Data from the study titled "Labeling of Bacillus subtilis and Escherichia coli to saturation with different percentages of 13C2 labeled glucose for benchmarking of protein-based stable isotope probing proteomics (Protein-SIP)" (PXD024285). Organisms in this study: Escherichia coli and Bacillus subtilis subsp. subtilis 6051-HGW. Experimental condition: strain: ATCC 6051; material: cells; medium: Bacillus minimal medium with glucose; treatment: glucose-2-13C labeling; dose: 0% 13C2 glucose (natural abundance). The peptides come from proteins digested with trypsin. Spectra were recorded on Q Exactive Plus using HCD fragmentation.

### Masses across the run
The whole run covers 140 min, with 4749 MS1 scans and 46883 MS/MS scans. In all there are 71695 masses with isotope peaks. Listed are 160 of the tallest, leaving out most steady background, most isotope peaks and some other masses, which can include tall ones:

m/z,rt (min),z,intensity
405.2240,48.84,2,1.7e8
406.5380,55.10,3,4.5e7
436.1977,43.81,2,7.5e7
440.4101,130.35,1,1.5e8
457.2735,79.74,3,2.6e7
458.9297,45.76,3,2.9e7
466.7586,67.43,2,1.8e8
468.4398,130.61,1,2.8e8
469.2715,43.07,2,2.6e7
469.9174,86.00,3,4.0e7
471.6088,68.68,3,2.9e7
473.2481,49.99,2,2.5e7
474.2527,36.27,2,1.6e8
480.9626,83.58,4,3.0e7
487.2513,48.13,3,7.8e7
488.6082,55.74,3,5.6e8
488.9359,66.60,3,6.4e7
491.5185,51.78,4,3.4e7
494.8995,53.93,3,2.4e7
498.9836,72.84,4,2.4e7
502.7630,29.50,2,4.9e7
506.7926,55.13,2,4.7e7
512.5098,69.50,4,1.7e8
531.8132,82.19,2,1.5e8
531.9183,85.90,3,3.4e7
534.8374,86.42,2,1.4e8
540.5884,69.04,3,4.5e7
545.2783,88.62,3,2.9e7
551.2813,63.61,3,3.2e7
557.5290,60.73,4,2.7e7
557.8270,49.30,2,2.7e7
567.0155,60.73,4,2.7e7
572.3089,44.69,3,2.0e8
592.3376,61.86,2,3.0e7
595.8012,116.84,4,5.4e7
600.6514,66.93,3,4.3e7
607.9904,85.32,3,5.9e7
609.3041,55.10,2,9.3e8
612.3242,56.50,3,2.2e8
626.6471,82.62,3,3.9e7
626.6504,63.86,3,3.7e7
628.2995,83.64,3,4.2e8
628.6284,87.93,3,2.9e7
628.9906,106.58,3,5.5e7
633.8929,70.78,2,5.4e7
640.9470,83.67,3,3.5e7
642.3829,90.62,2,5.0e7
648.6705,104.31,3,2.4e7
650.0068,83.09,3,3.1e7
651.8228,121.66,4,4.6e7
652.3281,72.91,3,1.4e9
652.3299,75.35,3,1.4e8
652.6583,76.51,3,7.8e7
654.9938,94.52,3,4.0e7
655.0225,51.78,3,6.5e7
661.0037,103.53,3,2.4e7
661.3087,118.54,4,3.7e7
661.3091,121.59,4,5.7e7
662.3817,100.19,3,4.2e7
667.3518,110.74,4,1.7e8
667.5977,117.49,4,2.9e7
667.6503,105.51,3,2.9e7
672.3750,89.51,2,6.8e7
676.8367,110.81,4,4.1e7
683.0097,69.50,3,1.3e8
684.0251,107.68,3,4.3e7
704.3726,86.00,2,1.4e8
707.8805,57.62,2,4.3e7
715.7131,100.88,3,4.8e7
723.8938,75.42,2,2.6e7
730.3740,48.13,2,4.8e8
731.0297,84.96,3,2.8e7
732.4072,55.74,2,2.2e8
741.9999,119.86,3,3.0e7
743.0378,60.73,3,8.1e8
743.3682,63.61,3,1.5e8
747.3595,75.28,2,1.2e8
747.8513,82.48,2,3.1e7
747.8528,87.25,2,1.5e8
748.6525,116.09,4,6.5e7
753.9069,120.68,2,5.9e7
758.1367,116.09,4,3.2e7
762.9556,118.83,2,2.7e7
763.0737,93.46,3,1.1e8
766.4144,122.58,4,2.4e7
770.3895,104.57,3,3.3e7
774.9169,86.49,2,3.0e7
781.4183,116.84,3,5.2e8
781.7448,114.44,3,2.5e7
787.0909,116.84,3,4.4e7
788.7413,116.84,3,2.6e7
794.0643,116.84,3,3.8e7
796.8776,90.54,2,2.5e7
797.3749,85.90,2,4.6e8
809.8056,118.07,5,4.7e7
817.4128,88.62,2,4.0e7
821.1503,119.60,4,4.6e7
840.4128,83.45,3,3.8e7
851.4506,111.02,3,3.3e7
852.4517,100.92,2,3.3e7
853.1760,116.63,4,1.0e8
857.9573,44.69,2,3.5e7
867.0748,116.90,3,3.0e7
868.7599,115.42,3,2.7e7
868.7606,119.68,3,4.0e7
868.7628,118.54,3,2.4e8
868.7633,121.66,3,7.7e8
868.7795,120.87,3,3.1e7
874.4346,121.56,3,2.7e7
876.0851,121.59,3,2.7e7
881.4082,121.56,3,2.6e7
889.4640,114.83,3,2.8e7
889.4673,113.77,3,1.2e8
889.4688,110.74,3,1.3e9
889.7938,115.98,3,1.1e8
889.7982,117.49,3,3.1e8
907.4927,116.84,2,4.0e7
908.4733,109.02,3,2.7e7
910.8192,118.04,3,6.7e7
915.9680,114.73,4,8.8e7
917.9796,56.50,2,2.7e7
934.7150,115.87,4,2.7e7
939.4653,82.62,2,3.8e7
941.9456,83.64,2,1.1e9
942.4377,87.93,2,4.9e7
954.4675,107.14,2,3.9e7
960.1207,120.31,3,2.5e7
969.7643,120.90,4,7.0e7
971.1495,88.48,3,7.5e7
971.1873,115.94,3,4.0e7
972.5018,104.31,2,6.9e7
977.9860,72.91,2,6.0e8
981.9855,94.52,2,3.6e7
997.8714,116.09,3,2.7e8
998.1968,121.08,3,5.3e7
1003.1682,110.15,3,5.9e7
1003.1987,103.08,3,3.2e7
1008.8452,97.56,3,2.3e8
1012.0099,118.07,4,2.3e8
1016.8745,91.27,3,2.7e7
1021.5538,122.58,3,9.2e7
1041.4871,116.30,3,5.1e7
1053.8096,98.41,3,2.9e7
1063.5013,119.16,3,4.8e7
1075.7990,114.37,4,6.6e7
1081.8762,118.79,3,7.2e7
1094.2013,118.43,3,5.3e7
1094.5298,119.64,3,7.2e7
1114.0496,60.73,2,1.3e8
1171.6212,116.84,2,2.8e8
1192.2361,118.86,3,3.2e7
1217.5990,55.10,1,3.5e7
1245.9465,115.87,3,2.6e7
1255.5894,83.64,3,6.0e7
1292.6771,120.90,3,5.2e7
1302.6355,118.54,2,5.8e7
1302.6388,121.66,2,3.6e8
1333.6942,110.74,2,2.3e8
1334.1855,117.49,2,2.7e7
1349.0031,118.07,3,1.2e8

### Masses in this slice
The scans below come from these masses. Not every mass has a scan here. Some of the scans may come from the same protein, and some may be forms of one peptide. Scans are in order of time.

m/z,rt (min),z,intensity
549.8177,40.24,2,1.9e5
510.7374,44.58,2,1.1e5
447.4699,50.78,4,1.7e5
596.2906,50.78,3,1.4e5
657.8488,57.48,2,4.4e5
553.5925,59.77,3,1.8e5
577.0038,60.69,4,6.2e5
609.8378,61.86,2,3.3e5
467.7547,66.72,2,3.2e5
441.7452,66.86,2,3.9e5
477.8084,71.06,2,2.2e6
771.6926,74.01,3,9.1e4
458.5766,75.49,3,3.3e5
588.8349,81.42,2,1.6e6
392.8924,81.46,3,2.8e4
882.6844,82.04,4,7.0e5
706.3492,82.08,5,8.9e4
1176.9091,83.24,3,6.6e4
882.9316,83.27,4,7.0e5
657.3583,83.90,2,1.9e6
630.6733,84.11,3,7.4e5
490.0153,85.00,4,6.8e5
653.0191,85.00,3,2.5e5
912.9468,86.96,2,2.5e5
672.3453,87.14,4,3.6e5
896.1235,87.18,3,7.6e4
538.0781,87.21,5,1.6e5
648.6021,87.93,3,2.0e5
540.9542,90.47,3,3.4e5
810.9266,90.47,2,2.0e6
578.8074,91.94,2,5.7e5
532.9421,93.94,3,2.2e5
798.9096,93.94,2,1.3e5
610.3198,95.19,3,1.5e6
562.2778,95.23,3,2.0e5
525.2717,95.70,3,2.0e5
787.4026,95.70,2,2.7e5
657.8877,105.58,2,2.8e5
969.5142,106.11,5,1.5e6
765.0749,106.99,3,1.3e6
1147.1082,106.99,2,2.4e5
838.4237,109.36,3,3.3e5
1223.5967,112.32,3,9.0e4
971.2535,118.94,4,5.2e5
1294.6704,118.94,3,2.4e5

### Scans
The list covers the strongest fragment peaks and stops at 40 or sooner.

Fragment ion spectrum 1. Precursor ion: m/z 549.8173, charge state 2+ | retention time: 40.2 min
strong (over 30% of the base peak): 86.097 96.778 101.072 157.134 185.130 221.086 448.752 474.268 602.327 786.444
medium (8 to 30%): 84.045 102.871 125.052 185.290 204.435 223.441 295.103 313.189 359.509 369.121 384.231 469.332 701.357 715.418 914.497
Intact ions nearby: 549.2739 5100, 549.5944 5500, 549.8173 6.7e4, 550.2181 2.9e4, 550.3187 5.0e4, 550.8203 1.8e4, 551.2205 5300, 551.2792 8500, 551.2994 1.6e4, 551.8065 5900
Possible identities:
  LAQAIQAQGAK - very strong, 99%
From: Probable NADH-dependent flavin oxidoreductase YqiG (yqiG, P54524)
Explained peaks:
474.268 y5+
602.327 y6+
715.418 y7+
786.444 y8+
914.497 y9+
185.130 b2+
313.189 b3+
384.231 b4+
157.134 a2+
84.045 Imm-Q-NH3
86.097 Imm-L/I
101.072 Imm-Q

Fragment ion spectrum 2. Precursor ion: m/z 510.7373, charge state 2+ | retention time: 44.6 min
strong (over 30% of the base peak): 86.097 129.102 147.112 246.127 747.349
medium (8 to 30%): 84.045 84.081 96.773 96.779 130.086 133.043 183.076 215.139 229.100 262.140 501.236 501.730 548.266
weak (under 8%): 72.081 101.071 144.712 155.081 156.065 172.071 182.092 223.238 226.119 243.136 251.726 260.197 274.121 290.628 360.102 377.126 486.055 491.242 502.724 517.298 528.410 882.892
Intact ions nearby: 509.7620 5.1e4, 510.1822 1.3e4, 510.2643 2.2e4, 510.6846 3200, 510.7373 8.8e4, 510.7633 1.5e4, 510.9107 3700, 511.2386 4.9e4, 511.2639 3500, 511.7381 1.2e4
Possible identities:
  C[+57.0215]LDDEQIK - strong, 95%
From: Probable nicotinate-nucleotide pyrophosphorylase [carboxylating] (nadC, P39666)
Explained peaks:
147.112 y1+
260.197 y2+
517.298 y4+
747.349 y6+
274.121 b2+
129.102 y1-H2O+
130.086 y1-NH3+
133.043 a1+
246.127 a2+
501.730 parent-H2O++
360.102 internal DDE
84.045 Imm-E-H2O
84.081 Imm-K-NH3
86.097 Imm-L/I
101.071 Imm-Q

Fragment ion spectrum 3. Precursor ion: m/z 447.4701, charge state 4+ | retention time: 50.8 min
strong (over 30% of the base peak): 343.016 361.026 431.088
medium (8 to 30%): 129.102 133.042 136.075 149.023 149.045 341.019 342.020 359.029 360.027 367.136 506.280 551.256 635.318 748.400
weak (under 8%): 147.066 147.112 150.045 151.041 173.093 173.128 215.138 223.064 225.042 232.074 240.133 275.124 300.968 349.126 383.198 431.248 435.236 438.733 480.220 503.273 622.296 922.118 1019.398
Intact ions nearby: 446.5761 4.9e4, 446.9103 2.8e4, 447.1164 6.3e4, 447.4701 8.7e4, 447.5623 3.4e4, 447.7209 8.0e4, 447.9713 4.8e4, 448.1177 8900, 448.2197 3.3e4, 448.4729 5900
Possible identities:
  DNHIAAC[+57.0215]GSILEAC[+57.0215]KK - very strong, 99%
From: Probable nicotinate-nucleotide pyrophosphorylase [carboxylating] (nadC, P39666)
Explained peaks:
147.112 y1+
435.236 y3+
506.280 y4+
635.318 y5+
748.400 y6+
431.248 y7++
503.273 y9++
367.136 b3+
480.220 b4+
551.256 b5+
622.296 b6+
129.102 y1-H2O+
349.126 b3-H2O+
133.042 Imm-C(cam)

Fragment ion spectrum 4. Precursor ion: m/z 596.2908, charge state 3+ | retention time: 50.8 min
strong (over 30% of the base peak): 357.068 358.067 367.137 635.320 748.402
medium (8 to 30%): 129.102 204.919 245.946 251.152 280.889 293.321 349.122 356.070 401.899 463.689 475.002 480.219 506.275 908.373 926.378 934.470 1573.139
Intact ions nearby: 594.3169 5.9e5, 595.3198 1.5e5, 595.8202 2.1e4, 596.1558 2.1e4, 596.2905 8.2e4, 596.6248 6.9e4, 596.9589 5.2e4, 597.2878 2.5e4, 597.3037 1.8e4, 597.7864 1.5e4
Same neutral mass as scan 3, in a different charge state and at about the same time. Shared peaks include that scan's b3+, b4+, y4+, y5+ and y6+.
Possible identities:
  DNHIAAC[+57.0215]GSILEAC[+57.0215]KK - strong, 90%
From: Probable nicotinate-nucleotide pyrophosphorylase [carboxylating] (nadC, P39666)
Explained peaks:
506.275 y4+
635.320 y5+
748.402 y6+
367.137 b3+
480.219 b4+
926.378 b9+
463.689 b9++
129.102 y1-H2O+
349.122 b3-H2O+
908.373 b9-H2O+
251.152 internal HI

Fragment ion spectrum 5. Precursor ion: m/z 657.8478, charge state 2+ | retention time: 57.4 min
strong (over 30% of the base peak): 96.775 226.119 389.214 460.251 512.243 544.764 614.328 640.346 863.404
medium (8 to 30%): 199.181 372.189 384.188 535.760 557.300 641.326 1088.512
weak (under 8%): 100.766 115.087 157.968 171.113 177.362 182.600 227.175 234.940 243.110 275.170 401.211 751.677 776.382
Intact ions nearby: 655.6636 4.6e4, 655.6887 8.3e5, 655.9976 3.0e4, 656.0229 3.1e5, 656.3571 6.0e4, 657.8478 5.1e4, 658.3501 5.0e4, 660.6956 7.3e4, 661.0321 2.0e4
Possible identities:
  LLPQSEEEITR - strong, 90%
From: Fructose-1,6-bisphosphatase class 2 (glpX, Q03224)
Explained peaks:
776.382 y6+
863.404 y7+
1088.512 y9+
544.764 y9++
227.175 b2+
535.760 y9-H2O++
199.181 a2+

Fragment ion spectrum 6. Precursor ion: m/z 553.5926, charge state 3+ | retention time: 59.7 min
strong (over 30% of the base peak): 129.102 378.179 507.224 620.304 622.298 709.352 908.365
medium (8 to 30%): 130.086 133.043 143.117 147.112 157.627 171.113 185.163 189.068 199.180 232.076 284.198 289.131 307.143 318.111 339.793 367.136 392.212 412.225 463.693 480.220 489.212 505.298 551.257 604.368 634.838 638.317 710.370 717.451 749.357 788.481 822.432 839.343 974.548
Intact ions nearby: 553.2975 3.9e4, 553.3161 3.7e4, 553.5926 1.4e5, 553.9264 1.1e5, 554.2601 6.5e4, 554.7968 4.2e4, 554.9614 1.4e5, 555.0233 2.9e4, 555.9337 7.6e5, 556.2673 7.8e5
Relative to scan 4, the neutral mass is about 128.09 Da lighter. The peaks in common include that scan's b3+, b4+ and b9++. Moved by the same mass: that scan's y4+ to 378.179 (y3+ here), y5+ to 507.224 (y4+ here), y6+ to 620.304 (y5+ here).
Possible identities:
  DNHIAAC[+57.0215]GSILEAC[+57.0215]K - very strong, 99%
From: Probable nicotinate-nucleotide pyrophosphorylase [carboxylating] (nadC, P39666)
Explained peaks:
147.112 y1+
307.143 y2+
378.179 y3+
507.224 y4+
620.304 y5+
367.136 b3+
480.220 b4+
551.257 b5+
622.298 b6+
839.343 b8+
463.693 b9++
129.102 y1-H2O+
130.086 y1-NH3+
289.131 y2-H2O+
489.212 y4-H2O+
638.317 y12-NH3++
908.365 b9-H2O+
232.076 internal AC[+57.0215]
133.043 Imm-C(cam)

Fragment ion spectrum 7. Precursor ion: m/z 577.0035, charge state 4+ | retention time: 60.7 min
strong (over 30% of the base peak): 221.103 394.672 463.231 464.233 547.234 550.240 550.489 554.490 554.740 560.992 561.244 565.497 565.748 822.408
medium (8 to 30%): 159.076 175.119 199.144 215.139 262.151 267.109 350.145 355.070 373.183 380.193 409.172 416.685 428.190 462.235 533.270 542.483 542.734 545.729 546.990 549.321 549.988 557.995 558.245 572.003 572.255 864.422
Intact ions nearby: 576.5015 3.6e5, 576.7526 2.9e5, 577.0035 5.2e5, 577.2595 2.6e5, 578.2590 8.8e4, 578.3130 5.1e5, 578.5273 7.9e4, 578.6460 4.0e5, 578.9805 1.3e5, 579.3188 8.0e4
Possible identities: no confident match

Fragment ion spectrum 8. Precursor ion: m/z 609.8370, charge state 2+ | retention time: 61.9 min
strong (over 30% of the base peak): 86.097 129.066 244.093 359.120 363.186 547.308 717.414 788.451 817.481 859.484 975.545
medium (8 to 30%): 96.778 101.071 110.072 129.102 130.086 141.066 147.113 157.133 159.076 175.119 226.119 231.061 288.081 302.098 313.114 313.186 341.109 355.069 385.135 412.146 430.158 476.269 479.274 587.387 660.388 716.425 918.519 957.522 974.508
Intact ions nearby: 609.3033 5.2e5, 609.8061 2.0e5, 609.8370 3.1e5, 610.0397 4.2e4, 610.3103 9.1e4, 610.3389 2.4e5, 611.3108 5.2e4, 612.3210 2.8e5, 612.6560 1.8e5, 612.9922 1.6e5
Possible identities:
  GSVGTTESLVIR - very strong, 99%
From: Fructose-1,6-bisphosphatase class 2 (glpX, Q03224)
Explained peaks:
175.119 y1+
587.387 y5+
716.425 y6+
817.481 y7+
918.519 y8+
975.545 y9+
957.522 y9-H2O+
479.274 y9-H2O++
226.119 b3-H2O+
86.097 Imm-L/I
Another precursor seems to contribute: AGDDAAGLAISEK, 2+, precursor 609.30. Ions: b2+ 129.066, y1+ 147.113, b3+ 244.093, b4+ 359.120, y3+ 363.186, b5+ 430.158, y4+ 476.269, y5+ 547.308, y6+ 660.388, y7+ 717.414, y8+ 788.451, y9+ 859.484, y10+ 974.508

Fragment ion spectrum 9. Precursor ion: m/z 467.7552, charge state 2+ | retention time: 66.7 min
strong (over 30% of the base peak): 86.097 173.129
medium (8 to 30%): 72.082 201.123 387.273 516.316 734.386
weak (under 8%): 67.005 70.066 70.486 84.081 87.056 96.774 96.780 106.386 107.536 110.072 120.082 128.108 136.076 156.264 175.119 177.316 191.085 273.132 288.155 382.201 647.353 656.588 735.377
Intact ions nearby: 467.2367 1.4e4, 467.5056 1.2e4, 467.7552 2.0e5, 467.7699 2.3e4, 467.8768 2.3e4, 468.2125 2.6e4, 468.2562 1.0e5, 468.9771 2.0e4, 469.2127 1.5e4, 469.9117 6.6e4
Possible identities:
  SLSMELVR - very strong, 99%
From: Fructose-1,6-bisphosphatase class 2 (glpX, Q03224)
Explained peaks:
175.119 y1+
387.273 y3+
516.316 y4+
647.353 y5+
734.386 y6+
201.123 b2+
288.155 b3+
173.129 a2+
72.082 Imm-V
86.097 Imm-L/I

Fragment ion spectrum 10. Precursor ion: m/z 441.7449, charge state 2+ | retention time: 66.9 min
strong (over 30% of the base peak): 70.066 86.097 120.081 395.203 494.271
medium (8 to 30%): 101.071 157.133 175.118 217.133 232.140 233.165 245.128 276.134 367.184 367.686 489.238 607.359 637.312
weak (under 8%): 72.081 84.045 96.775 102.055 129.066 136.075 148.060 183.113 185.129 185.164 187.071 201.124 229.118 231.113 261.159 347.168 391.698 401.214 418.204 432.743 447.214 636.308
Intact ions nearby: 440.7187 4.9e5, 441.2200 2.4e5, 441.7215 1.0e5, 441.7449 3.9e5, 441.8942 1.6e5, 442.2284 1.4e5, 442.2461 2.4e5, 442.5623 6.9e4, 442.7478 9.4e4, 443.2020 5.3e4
Possible identities:
  GAFLVGYR - very strong, 99%
From: Probable NADH-dependent flavin oxidoreductase YqiG (yqiG, P54524)
Explained peaks:
175.118 y1+
395.203 y3+
494.271 y4+
607.359 y5+
129.066 b2+
276.134 b3+
101.071 a2+
432.743 parent-H2O++
233.165 internal FL-CO
261.159 internal FL
72.081 Imm-V
86.097 Imm-L/I
120.081 Imm-F
136.075 Imm-Y

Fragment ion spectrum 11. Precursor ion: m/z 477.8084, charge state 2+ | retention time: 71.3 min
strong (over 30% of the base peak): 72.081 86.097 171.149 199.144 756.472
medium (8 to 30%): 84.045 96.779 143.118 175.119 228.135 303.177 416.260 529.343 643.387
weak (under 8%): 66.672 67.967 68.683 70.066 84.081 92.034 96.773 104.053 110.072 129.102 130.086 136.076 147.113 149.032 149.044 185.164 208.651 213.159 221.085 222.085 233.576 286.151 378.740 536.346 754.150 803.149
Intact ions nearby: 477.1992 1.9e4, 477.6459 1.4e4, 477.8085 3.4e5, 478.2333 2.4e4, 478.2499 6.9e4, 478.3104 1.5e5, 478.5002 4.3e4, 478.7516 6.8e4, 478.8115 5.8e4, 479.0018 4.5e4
Possible identities:
  VVLNLIQR - very strong, 99%
From: Probable nicotinate-nucleotide pyrophosphorylase [carboxylating] (nadC, P39666)
Explained peaks:
175.119 y1+
303.177 y2+
416.260 y3+
529.343 y4+
643.387 y5+
756.472 y6+
378.740 y6++
199.144 b2+
286.151 y2-NH3+
171.149 a2+
185.164 internal VL-CO
213.159 internal VL
228.135 internal LN
72.081 Imm-V
84.045 Imm-Q-NH3
86.097 Imm-L/I

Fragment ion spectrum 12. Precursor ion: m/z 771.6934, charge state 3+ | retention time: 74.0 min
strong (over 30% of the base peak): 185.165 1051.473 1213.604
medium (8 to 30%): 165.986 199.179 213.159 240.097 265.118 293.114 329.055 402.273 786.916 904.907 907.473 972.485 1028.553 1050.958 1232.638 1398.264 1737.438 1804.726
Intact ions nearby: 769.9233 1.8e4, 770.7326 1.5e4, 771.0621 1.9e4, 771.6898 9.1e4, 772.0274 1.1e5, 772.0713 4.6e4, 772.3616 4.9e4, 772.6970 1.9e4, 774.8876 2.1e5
Possible identities:
  LVYETDDTYFQNSASEFRK - weak, 60%
  another sequence or form - weak, 40%
From: Bifunctional homocysteine S-methyltransferase/5,10-methylenetetrahydrofolate reductase (yitJ, O06745), if the peptide is right
Explained peaks:
1213.604 y10+
904.907 y15++
1050.958 y17++
213.159 b2+
185.165 a2+
265.118 internal TY
293.114 internal YE

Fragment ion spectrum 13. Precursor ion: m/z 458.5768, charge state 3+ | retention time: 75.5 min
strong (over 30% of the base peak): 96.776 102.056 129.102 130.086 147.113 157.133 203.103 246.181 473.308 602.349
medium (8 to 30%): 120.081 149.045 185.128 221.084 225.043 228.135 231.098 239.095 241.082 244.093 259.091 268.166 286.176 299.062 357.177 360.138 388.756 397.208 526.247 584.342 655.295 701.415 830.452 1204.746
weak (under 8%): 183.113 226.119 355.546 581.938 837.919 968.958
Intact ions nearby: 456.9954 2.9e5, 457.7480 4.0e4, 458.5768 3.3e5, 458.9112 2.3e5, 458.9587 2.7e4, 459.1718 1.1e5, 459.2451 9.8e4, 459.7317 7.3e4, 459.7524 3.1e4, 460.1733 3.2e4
Possible identities:
  ALTEEEVENIVK - very strong, 99%
From: Probable NADH-dependent flavin oxidoreductase YqiG (yqiG, P54524)
Explained peaks:
147.113 y1+
246.181 y2+
473.308 y4+
602.349 y5+
701.415 y6+
830.452 y7+
185.128 b2+
286.176 b3+
129.102 y1-H2O+
130.086 y1-NH3+
584.342 y5-H2O+
268.166 b3-H2O+
397.208 b4-H2O+
526.247 b5-H2O+
655.295 b6-H2O+
157.133 a2+
203.103 internal TE-CO
228.135 internal NI
231.098 internal TE
241.082 internal EE-H2O
244.093 internal EN
259.091 internal EE
357.177 internal ENI
360.138 internal TEE
102.056 Imm-E

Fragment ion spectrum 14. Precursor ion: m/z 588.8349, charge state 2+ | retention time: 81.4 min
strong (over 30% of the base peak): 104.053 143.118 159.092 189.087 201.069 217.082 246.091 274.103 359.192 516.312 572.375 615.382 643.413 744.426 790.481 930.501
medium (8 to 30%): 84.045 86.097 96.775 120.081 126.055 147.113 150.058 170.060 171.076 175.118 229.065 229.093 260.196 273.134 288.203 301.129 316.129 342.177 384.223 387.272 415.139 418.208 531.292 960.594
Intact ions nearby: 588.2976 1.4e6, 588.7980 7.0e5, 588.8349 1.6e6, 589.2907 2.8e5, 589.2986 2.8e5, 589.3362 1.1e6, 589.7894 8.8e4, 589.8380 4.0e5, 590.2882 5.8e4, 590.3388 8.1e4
Possible identities:
  SEGIFAGAAIIK - very strong, 99%
From: Probable nicotinate-nucleotide pyrophosphorylase [carboxylating] (nadC, P39666)
Explained peaks:
147.113 y1+
260.196 y2+
572.375 y6+
643.413 y7+
790.481 y8+
960.594 y10+
217.082 b2+
274.103 b3+
189.087 a2+
84.045 Imm-E-H2O
86.097 Imm-L/I
120.081 Imm-F
Another precursor seems to contribute: MNWEVEVIR, 2+, precursor 588.30. Ions: y1+ 175.118, b2+ 246.091, y2+ 288.203, y3+ 387.272, y4+ 516.312, y5+ 615.382, y6+ 744.426, y7+ 930.501

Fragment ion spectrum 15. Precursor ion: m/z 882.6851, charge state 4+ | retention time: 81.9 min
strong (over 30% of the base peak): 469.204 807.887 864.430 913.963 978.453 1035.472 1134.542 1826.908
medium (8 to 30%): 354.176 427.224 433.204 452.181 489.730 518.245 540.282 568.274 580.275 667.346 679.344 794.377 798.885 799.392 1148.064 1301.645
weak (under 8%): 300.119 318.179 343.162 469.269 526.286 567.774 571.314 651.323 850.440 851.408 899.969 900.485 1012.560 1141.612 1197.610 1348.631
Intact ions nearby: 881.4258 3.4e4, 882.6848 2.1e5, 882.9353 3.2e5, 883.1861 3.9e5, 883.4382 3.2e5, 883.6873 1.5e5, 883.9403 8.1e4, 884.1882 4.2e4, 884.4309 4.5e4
Possible identities:
  AVVQIHHGGIEC[+57.0215]PSELVPQQDVVGPSDVFDNGK - very strong, 99%
From: Probable NADH-dependent flavin oxidoreductase YqiG (yqiG, P54524)
Explained peaks:
318.179 y3+
433.204 y4+
580.275 y5+
679.344 y6+
794.377 y7+
978.453 y9+
489.730 y9++
1035.472 y10+
518.245 y10++
1134.542 y11+
567.774 y11++
1348.631 y13+
851.408 y16++
1012.560 b10+
1141.612 b11+
571.314 b11++
1301.645 b12+
651.323 b12++
807.887 b15++
864.430 b16++
1826.908 b17+
913.963 b17++
1148.064 b21++
1197.610 b22++
798.885 b15-H2O++
300.119 internal PSD
343.162 internal QDV
354.176 internal PQQ
469.204 internal PQQD
526.286 internal PSELV
568.274 internal PQQDV
667.346 internal PQQDVV
799.392 b15-H2O++ M+1

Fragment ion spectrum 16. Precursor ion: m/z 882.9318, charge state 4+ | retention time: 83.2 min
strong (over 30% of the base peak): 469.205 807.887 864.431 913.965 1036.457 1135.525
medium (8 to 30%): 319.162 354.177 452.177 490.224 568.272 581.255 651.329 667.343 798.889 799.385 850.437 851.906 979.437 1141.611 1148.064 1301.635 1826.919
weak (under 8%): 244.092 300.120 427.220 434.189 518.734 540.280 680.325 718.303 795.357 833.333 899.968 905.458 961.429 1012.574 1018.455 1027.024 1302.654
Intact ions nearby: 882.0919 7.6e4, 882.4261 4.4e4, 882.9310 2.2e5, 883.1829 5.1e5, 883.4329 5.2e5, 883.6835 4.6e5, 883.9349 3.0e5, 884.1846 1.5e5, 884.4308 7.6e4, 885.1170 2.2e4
Against scan 15, this peptide measures about 0.99 Da heavier. Shared peaks include that scan's b11+, b12+, b12++, b15++, b16++, b17+, b17++ and b21++. Moved by the same mass: scan 15's y3+ to 319.162, y4+ to 434.189, y5+ to 581.255, y6+ to 680.325, y7+ to 795.357.
Possible identities:
  AVVQIHHGGIEC[+57.0215]PSELVPQQDVVGPSDVFDN[+0.9840]GK - strong, 85%
  another sequence or form - very weak, 15%
From: Probable NADH-dependent flavin oxidoreductase YqiG (yqiG, P54524)
Explained peaks:
319.162 y3+
434.189 y4+
581.255 y5+
680.325 y6+
795.357 y7+
979.437 y9+
490.224 y9++
1036.457 y10+
518.734 y10++
1135.525 y11+
568.272 y11++
851.906 y16++
1012.574 b10+
1141.611 b11+
1301.635 b12+
651.329 b12++
807.887 b15++
864.431 b16++
1826.919 b17+
913.965 b17++
1148.064 b21++
961.429 y9-H2O+
1018.455 y10-H2O+
798.889 b15-H2O++
799.385 b15-NH3++
905.458 b17-NH3++
244.092 internal QD
300.120 internal PSD
354.177 internal PQQ
427.220 internal PSEL
469.205 internal PQQD
667.343 internal PQQDVV

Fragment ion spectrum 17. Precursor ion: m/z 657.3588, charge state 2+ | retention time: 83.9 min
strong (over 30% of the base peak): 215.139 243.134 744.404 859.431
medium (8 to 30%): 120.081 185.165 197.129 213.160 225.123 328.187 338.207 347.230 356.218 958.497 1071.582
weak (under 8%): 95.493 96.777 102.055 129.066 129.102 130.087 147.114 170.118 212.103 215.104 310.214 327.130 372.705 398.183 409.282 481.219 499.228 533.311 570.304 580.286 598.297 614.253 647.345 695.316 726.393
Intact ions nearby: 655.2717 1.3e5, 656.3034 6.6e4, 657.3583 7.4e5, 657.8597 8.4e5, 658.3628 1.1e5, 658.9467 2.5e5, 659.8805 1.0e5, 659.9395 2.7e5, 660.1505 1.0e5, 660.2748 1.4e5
Possible identities:
  EILVDPNWTVK - very strong, 99%
From: Probable NADH-dependent flavin oxidoreductase YqiG (yqiG, P54524)
Explained peaks:
147.114 y1+
347.230 y3+
533.311 y4+
647.345 y5+
744.404 y6+
372.705 y6++
859.431 y7+
958.497 y8+
1071.582 y9+
243.134 b2+
356.218 b3+
129.102 y1-H2O+
130.087 y1-NH3+
726.393 y6-H2O+
225.123 b2-H2O+
338.207 b3-H2O+
102.055 a1+
215.139 a2+
185.165 internal LV-CO
212.103 internal PN
213.160 internal LV
215.104 internal VD
327.130 internal DPN
328.187 internal LVD
398.183 internal PNW
499.228 internal PNWT
598.297 internal PNWTV

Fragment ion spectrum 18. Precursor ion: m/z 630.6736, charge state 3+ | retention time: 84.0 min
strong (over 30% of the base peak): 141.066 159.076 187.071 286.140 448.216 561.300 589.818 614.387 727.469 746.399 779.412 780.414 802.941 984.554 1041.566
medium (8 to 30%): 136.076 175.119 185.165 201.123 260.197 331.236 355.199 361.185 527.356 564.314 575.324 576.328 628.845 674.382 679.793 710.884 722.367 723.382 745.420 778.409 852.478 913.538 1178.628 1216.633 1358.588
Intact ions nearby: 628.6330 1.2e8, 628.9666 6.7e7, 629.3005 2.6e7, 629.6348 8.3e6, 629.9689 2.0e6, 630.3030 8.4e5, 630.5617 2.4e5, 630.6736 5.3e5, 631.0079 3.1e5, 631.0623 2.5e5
Possible identities:
  GEVIAELHGPAAALLSGER - very strong, 99%
From: Probable nicotinate-nucleotide pyrophosphorylase [carboxylating] (nadC, P39666)
Explained peaks:
175.119 y1+
361.185 y3+
448.216 y4+
561.300 y5+
674.382 y6+
745.420 y7+
984.554 y10+
1041.566 y11+
1178.628 y12+
589.818 y12++
710.884 y14++
746.399 y15++
802.941 y16++
852.478 y17++
187.071 b2+
286.140 b3+
1216.633 b13+
159.076 a2+
201.123 internal LS
Another precursor seems to contribute: VGAQNMHFEESGAFTGEISPVALK, 4+, precursor 630.56. Ions: y2+ 260.197, y3+ 331.236, y5+ 527.356, y6+ 614.387, y7+ 727.469, y9+ 913.538, b13+ 1358.588

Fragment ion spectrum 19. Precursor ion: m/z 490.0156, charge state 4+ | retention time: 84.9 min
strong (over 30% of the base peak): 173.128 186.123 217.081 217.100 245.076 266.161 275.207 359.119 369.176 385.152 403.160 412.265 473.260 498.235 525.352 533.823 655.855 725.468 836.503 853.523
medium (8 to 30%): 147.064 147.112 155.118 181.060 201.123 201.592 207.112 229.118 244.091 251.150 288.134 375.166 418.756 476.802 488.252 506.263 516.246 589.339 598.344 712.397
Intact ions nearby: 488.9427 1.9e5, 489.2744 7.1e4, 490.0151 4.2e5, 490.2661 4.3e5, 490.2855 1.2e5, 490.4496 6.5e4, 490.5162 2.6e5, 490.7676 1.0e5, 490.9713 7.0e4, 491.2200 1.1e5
Possible identities:
  EGFSLLDENVQSILHKK - very strong, 99%
From: Probable nicotinate-nucleotide pyrophosphorylase [carboxylating] (nadC, P39666)
Explained peaks:
147.112 y1+
275.207 y2+
412.265 y3+
525.352 y4+
725.468 y6+
853.523 y7+
476.802 y8++
533.823 y9++
598.344 y10++
655.855 y11++
712.397 y12++
836.503 y7-NH3+
418.756 y7-NH3++
589.339 y10-H2O++
403.160 b4-H2O+
516.246 b5-H2O+
173.128 internal SL-CO
201.123 internal SL
217.081 internal DE-CO
229.118 internal LD
244.091 internal EN
245.076 internal DE
251.150 internal LH
266.161 internal HK
359.119 internal DEN

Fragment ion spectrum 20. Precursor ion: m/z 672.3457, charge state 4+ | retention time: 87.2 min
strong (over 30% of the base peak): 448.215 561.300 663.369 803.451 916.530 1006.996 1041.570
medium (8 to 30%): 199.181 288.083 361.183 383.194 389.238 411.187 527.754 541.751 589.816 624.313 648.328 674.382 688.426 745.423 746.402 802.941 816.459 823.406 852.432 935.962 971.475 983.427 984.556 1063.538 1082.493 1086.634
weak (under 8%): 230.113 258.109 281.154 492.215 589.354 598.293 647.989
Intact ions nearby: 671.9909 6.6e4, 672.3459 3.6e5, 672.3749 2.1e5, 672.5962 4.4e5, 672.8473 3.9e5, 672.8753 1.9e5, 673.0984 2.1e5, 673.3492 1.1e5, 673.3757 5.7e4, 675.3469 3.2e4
Against scan 18, the neutral mass is about 796.35 Da heavier. Recurring here: that scan's y5+, y6+, y7+, y10+, y11+, y12++, y15++ and y16++. Moved by the same mass: scan 18's b2+ to 983.427 (b9+ here), b3+ to 1082.493 (b10+ here).
Possible identities:
  DGDMLHKGEVIAELHGPAAALLSGER - very strong, 99%
From: Probable nicotinate-nucleotide pyrophosphorylase [carboxylating] (nadC, P39666)
Explained peaks:
361.183 y3+
448.215 y4+
561.300 y5+
281.154 y5++
674.382 y6+
745.423 y7+
816.459 y8+
984.556 y10+
1041.570 y11+
589.816 y12++
746.402 y15++
802.941 y16++
288.083 b3+
983.427 b9+
492.215 b9++
1082.493 b10+
541.751 b10++
598.293 b11++
823.406 b15++
935.962 b18++
624.313 b18+++
971.475 b19++
647.989 b19+++
1006.996 b20++
1063.538 b21++
648.328 b19+++ M+1
Another precursor seems to contribute: QEGLIDVTVLEK, 2+, precursor 672.37. Ions: b2+ 258.109, y3+ 389.238, y5+ 589.354, y6+ 688.426, y7+ 803.451, y8+ 916.530

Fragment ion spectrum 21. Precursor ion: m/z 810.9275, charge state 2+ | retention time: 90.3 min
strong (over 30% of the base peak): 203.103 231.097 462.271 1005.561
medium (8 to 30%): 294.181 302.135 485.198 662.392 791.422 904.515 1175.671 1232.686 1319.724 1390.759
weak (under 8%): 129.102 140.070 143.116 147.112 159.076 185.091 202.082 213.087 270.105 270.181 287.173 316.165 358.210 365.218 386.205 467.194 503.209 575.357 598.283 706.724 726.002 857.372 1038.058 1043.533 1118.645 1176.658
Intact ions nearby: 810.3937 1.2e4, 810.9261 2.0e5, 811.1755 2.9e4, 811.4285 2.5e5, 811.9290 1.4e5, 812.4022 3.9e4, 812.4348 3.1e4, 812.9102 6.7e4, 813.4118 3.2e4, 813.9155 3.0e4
Possible identities:
  TEASGGITLESLPAFK - very strong, 99%
From: Probable nicotinate-nucleotide pyrophosphorylase [carboxylating] (nadC, P39666)
Explained peaks:
147.112 y1+
294.181 y2+
365.218 y3+
462.271 y4+
575.357 y5+
662.392 y6+
791.422 y7+
904.515 y8+
1005.561 y9+
1118.645 y10+
1175.671 y11+
1232.686 y12+
1319.724 y13+
1390.759 y14+
231.097 b2+
302.135 b3+
503.209 b6+
129.102 y1-H2O+
213.087 b2-H2O+
485.198 b6-H2O+
598.283 b7-H2O+
203.103 a2+
159.076 internal AS
202.082 internal SGG
316.165 internal PAF

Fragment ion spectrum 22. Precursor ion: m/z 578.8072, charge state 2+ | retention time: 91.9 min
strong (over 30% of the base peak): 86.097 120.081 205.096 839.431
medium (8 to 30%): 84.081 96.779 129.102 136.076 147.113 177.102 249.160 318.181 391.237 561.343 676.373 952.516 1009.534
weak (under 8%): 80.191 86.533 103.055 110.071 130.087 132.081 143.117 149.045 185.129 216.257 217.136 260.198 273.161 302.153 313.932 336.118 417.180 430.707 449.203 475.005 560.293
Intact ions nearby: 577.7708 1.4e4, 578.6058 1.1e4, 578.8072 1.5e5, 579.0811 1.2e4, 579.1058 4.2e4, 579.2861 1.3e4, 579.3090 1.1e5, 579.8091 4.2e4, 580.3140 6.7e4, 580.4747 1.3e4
Possible identities:
  FGLYDGIMIK - very strong, 99%
From: Probable nicotinate-nucleotide pyrophosphorylase [carboxylating] (nadC, P39666)
Explained peaks:
147.113 y1+
260.198 y2+
391.237 y3+
561.343 y5+
676.373 y6+
839.431 y7+
952.516 y8+
1009.534 y9+
205.096 b2+
318.181 b3+
129.102 y1-H2O+
130.087 y1-NH3+
177.102 a2+
302.153 internal GIM
336.118 internal YDG
417.180 internal DGIM
449.203 internal GLYD
84.081 Imm-K-NH3
86.097 Imm-L/I
120.081 Imm-F
136.076 Imm-Y

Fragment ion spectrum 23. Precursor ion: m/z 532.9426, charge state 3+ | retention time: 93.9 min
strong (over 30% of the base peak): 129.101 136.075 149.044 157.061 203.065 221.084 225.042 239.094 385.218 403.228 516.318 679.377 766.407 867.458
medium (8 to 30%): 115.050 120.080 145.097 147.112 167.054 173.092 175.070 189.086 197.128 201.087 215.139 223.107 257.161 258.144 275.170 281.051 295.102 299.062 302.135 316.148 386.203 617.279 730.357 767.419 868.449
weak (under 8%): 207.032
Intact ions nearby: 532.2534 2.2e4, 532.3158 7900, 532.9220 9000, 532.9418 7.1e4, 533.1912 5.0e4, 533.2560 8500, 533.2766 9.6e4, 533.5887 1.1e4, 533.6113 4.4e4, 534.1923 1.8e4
Possible identities:
  SDLTAELTSYIQQK - very strong, 99%
From: Bifunctional homocysteine S-methyltransferase/5,10-methylenetetrahydrofolate reductase (yitJ, O06745)
Explained peaks:
147.112 y1+
275.170 y2+
403.228 y3+
516.318 y4+
679.377 y5+
766.407 y6+
867.458 y7+
203.065 b2+
316.148 b3+
617.279 b6+
730.357 b7+
129.101 y1-H2O+
257.161 y2-H2O+
258.144 y2-NH3+
385.218 y3-H2O+
386.203 y3-NH3+
175.070 a2+
145.097 internal TA-CO
173.092 internal TA
189.086 internal TS
197.128 internal LT-H2O
201.087 internal AE
215.139 internal LT
302.135 internal TAE
136.075 Imm-Y

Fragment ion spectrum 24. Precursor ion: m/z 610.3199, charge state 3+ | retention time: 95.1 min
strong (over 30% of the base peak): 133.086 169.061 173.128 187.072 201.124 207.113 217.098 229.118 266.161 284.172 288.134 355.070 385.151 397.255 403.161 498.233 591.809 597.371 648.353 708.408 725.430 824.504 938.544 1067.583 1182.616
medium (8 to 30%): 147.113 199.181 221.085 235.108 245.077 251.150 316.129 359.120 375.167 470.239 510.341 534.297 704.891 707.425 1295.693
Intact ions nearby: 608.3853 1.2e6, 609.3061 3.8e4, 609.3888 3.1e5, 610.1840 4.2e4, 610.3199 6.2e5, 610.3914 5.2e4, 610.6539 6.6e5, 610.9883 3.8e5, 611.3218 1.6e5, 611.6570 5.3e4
Relative to scan 19, this peptide measures about 128.10 Da lighter. Shared peaks include scan 19's y1+. Moved by the same mass, divided by the ion's charge: scan 19's y3+ to 284.172 (y2+ here), y4+ to 397.255 (y3+ here), y6+ to 597.371 (y5+ here), y7+ to 725.430 (y6+ here), y10++ to 534.297 (y9++ here).
Possible identities:
  EGFSLLDENVQSILHK - very strong, 99%
From: Probable nicotinate-nucleotide pyrophosphorylase [carboxylating] (nadC, P39666)
Explained peaks:
147.113 y1+
284.172 y2+
397.255 y3+
510.341 y4+
597.371 y5+
725.430 y6+
824.504 y7+
938.544 y8+
1067.583 y9+
534.297 y9++
1182.616 y10+
591.809 y10++
1295.693 y11+
648.353 y11++
704.891 y12++
187.072 b2+
266.161 y2-H2O+
707.425 y6-H2O+
708.408 y6-NH3+
169.061 b2-H2O+
316.129 b3-H2O+
403.161 b4-H2O+
173.128 internal SL-CO
201.124 internal SL
207.113 internal FS-CO
217.098 internal FS-H2O
229.118 internal LD
235.108 internal FS
245.077 internal DE
251.150 internal LH
359.120 internal DEN

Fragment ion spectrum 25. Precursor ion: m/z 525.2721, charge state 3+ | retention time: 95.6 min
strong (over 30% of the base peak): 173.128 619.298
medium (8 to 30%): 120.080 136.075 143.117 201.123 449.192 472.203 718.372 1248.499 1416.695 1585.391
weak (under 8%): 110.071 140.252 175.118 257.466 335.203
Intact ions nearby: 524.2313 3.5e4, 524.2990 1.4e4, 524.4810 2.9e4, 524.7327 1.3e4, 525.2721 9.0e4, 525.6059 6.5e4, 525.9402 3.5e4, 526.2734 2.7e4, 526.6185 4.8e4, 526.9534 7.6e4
Possible identities:
  SIADLGADIVGINC[+57.0215]R - strong, 90%
From: Bifunctional homocysteine S-methyltransferase/5,10-methylenetetrahydrofolate reductase (yitJ, O06745)
Explained peaks:
175.118 y1+
449.192 y3+
619.298 y5+
718.372 y6+
201.123 b2+
173.128 a2+

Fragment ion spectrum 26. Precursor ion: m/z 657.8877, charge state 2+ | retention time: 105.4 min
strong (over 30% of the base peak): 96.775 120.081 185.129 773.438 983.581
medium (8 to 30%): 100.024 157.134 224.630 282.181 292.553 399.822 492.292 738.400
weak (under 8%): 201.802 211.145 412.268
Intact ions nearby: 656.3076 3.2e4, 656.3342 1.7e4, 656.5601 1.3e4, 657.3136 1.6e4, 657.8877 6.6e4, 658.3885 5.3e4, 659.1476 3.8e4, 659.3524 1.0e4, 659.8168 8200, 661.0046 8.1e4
Possible identities:
  LAFPLAIVDEVK - strong, 90%
From: Probable NADH-dependent flavin oxidoreductase YqiG (yqiG, P54524)
Explained peaks:
773.438 y7+
983.581 y9+
492.292 y9++
185.129 b2+
157.134 a2+
211.145 internal PL
282.181 internal PLA
120.081 Imm-F

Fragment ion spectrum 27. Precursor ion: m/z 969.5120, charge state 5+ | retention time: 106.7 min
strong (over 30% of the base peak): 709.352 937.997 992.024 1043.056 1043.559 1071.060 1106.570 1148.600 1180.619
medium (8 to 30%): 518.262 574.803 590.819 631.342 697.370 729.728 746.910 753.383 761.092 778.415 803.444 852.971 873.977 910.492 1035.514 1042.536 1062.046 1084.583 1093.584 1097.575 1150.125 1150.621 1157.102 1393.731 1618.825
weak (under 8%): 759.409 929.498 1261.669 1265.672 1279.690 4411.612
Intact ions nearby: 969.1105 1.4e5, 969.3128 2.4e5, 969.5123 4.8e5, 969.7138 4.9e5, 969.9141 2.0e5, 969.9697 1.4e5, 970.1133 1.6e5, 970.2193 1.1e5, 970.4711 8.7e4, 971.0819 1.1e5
Possible identities: unassigned

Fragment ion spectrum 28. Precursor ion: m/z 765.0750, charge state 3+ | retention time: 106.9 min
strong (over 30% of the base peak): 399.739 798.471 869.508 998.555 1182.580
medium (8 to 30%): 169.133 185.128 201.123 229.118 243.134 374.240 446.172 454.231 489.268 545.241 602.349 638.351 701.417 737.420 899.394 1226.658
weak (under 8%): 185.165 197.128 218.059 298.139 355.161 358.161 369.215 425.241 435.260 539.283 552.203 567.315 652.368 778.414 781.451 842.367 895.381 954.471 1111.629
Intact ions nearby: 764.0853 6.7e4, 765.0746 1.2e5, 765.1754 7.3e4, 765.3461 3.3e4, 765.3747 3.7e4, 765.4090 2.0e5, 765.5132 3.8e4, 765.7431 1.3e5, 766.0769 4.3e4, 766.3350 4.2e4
Possible identities:
  IAVGPEAVGC[+57.0215]IDIEAPVIDNLK - very strong, 99%
From: Fructose-1,6-bisphosphatase class 2 (glpX, Q03224)
Explained peaks:
374.240 y3+
489.268 y4+
602.349 y5+
701.417 y6+
798.471 y7+
399.739 y7++
869.508 y8+
435.260 y8++
998.555 y9+
1111.629 y10+
1226.658 y11+
185.128 b2+
567.315 b6+
638.351 b7+
737.420 b8+
954.471 b10+
1182.580 b12+
781.451 y7-NH3+
169.133 internal PV-CO
197.128 internal PV
201.123 internal ID-CO
218.059 internal GC[+57.0215]
229.118 internal ID
243.134 internal IE
298.139 internal PEA
355.161 internal GPEA
358.161 internal DIE
425.241 internal PVID
446.172 internal GC[+57.0215]ID
454.231 internal PEAVG
539.283 internal PVIDN
652.368 internal PVIDNL

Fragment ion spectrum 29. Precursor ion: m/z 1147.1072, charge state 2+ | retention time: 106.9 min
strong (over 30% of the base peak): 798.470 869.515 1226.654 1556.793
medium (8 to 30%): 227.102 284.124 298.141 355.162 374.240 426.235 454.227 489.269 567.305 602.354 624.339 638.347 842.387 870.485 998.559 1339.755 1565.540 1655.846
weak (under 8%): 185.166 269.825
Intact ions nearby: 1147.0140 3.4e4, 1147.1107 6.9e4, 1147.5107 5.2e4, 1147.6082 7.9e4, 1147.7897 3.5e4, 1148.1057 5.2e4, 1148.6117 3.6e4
The same neutral mass as scan 28, at another charge and at about the same time. The peaks in common include that scan's b7+, y3+, y4+, y5+, y7+, y8+, y9+ and y11+.
Possible identities:
  IAVGPEAVGC[+57.0215]IDIEAPVIDNLK - very strong, 99%
From: Fructose-1,6-bisphosphatase class 2 (glpX, Q03224)
Explained peaks:
374.240 y3+
489.269 y4+
602.354 y5+
798.470 y7+
869.515 y8+
998.559 y9+
1226.654 y11+
1339.755 y12+
1556.793 y14+
1655.846 y15+
567.305 b6+
638.347 b7+
227.102 internal PE
284.124 internal GPE
298.141 internal PEA
355.162 internal GPEA
454.227 internal PEAVG

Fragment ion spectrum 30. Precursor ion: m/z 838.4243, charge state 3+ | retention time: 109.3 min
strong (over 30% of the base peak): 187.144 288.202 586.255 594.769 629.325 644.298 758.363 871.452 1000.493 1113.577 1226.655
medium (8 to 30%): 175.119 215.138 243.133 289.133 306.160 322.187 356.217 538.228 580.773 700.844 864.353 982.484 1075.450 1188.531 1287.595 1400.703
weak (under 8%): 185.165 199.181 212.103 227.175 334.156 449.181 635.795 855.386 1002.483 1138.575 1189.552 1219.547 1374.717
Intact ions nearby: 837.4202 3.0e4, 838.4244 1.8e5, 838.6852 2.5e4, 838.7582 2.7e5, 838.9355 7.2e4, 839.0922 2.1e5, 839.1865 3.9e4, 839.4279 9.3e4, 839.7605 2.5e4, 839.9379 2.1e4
Possible identities:
  WFDGKDDPNLVILEIEPEDIR - very strong, 99%
From: General stress protein 26 (ydaG, P80238)
Explained peaks:
175.119 y1+
288.202 y2+
629.325 y5+
758.363 y6+
871.452 y7+
1000.493 y8+
1113.577 y9+
1226.655 y10+
334.156 b2+
449.181 b3+
864.353 b7+
1075.450 b9+
538.228 b9++
1188.531 b10+
594.769 b10++
1287.595 b11+
644.298 b11++
700.844 b12++
982.484 y8-H2O+
586.255 b10-NH3++
635.795 b11-NH3++
306.160 a2+
199.181 internal IL-CO
212.103 internal PN
215.138 internal LE-CO
227.175 internal IL
243.133 internal LE
356.217 internal ILE

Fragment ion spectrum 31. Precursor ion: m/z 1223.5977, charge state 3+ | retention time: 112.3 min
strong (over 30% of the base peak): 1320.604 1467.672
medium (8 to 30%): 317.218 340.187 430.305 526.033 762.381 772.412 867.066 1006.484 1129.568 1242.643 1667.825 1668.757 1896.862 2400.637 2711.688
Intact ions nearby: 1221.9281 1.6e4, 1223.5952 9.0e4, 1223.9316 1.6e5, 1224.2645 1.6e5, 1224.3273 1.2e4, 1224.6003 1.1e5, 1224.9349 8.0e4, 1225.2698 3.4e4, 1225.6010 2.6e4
Possible identities:
  LLNHFFLEDIGTGDLTSQSIFGEQSC[+57.0215]EAEIVAK - strong, 90%
From: Probable nicotinate-nucleotide pyrophosphorylase [carboxylating] (nadC, P39666)
Explained peaks:
317.218 y3+
430.305 y4+
1006.484 y9+
1320.604 y12+
1467.672 y13+
772.412 b6+
1129.568 b9+
1242.643 b10+

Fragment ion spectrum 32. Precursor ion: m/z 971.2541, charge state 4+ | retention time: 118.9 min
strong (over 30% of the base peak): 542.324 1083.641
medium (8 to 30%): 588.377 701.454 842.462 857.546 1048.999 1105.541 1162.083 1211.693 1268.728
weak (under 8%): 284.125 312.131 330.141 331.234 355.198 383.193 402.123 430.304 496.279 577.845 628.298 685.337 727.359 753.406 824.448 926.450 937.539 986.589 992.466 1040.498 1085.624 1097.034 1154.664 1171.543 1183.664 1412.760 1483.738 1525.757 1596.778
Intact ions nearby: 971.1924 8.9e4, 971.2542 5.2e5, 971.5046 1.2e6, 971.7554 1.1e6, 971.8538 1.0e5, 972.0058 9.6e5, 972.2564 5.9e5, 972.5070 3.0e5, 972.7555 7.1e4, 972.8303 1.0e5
Possible identities:
  LINDGDVAGAINTAFDHTGVDILFGSGGAPEGVLSAVALK - strong, 90%
From: Fructose-1,6-bisphosphatase class 2 (glpX, Q03224)
Explained peaks:
331.234 y3+
430.304 y4+
588.377 y6+
701.454 y7+
857.546 y9+
986.589 y10+
1083.641 y11+
542.324 y11++
1154.664 y12+
577.845 y12++
1211.693 y13+
1268.728 y14+
1412.760 y16+
628.298 b6+
727.359 b7+
926.450 b10+
1048.999 b21++
1105.541 b22++
1162.083 b23++
1040.498 b21-NH3++
1097.034 b22-NH3++
284.125 internal PEG
383.193 internal PEGV
402.123 internal NDGD
496.279 internal PEGVL

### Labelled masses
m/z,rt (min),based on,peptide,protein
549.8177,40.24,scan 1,LAQAIQAQGAK,yqiG
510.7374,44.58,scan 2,C[+57.0215]LDDEQIK,nadC
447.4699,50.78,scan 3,DNHIAAC[+57.0215]GSILEAC[+57.0215]KK,nadC
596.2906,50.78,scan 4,DNHIAAC[+57.0215]GSILEAC[+57.0215]KK,nadC
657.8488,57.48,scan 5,LLPQSEEEITR,glpX
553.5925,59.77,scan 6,DNHIAAC[+57.0215]GSILEAC[+57.0215]K,nadC
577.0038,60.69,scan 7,not assigned,-
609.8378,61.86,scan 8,GSVGTTESLVIR,glpX
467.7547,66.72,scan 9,SLSMELVR,glpX
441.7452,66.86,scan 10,GAFLVGYR,yqiG
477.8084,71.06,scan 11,VVLNLIQR,nadC
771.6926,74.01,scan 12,LVYETDDTYFQNSASEFRK (uncertain),"yitJ, if the peptide is right"
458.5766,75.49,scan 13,ALTEEEVENIVK,yqiG
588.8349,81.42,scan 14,SEGIFAGAAIIK,nadC
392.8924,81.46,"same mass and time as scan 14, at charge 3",SEGIFAGAAIIK,nadC
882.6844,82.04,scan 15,AVVQIHHGGIEC[+57.0215]PSELVPQQDVVGPSDVFDNGK,yqiG
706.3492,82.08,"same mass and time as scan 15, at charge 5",AVVQIHHGGIEC[+57.0215]PSELVPQQDVVGPSDVFDNGK,yqiG
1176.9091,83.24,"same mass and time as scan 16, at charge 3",AVVQIHHGGIEC[+57.0215]PSELVPQQDVVGPSDVFDN[+0.9840]GK,yqiG
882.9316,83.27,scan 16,AVVQIHHGGIEC[+57.0215]PSELVPQQDVVGPSDVFDN[+0.9840]GK,yqiG
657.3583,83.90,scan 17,EILVDPNWTVK,yqiG
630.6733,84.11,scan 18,GEVIAELHGPAAALLSGER,nadC
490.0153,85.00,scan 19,EGFSLLDENVQSILHKK,nadC
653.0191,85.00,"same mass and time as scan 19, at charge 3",EGFSLLDENVQSILHKK,nadC
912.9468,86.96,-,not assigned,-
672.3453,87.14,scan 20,DGDMLHKGEVIAELHGPAAALLSGER,nadC
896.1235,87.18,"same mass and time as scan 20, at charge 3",DGDMLHKGEVIAELHGPAAALLSGER,nadC
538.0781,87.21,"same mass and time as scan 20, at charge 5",DGDMLHKGEVIAELHGPAAALLSGER,nadC
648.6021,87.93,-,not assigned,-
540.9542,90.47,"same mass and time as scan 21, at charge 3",TEASGGITLESLPAFK,nadC
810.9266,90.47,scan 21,TEASGGITLESLPAFK,nadC
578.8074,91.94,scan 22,FGLYDGIMIK,nadC
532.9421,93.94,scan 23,SDLTAELTSYIQQK,yitJ
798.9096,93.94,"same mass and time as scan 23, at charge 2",SDLTAELTSYIQQK,yitJ
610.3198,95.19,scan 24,EGFSLLDENVQSILHK,nadC
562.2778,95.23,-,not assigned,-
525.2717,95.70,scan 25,SIADLGADIVGINC[+57.0215]R,yitJ
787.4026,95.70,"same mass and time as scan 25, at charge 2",SIADLGADIVGINC[+57.0215]R,yitJ
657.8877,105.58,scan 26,LAFPLAIVDEVK,yqiG
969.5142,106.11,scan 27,not assigned,-
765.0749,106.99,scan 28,IAVGPEAVGC[+57.0215]IDIEAPVIDNLK,glpX
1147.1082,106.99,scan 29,IAVGPEAVGC[+57.0215]IDIEAPVIDNLK,glpX
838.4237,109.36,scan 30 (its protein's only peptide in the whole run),WFDGKDDPNLVILEIEPEDIR,ydaG (rests on one peptide)
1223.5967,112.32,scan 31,LLNHFFLEDIGTGDLTSQSIFGEQSC[+57.0215]EAEIVAK,nadC
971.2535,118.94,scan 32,LINDGDVAGAINTAFDHTGVDILFGSGGAPEGVLSAVALK,glpX
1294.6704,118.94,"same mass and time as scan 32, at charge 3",LINDGDVAGAINTAFDHTGVDILFGSGGAPEGVLSAVALK,glpX

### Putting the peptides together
- Scans 1, 10, 13, 15, 16, 17 and 26: 6 peptides of Probable NADH-dependent flavin oxidoreductase YqiG (yqiG, P54524). These scans cover residues 90-133, 138-149, 199-210, 219-226 and 320-330 of its 372 residues.
- Scans 2, 3, 4, 6, 11, 14, 18, 19, 20, 21, 22, 24 and 31: 12 peptides of Probable nicotinate-nucleotide pyrophosphorylase [carboxylating] (nadC, P39666). These scans cover residues 9-104, 118-125, 154-179 and 234-249 of its 289 residues.
- Scans 5, 8, 9, 28, 29 and 32: 5 peptides of Fructose-1,6-bisphosphatase class 2 (glpX, Q03224). These scans cover residues 4-11, 123-144, 183-222, 232-242 and 285-296 of its 321 residues.
- Scans 23 and 25: 2 peptides of Bifunctional homocysteine S-methyltransferase/5,10-methylenetetrahydrofolate reductase (yitJ, O06745). These scans cover residues 187-201 and 589-602 of its 612 residues. Scan 12 may belong here too.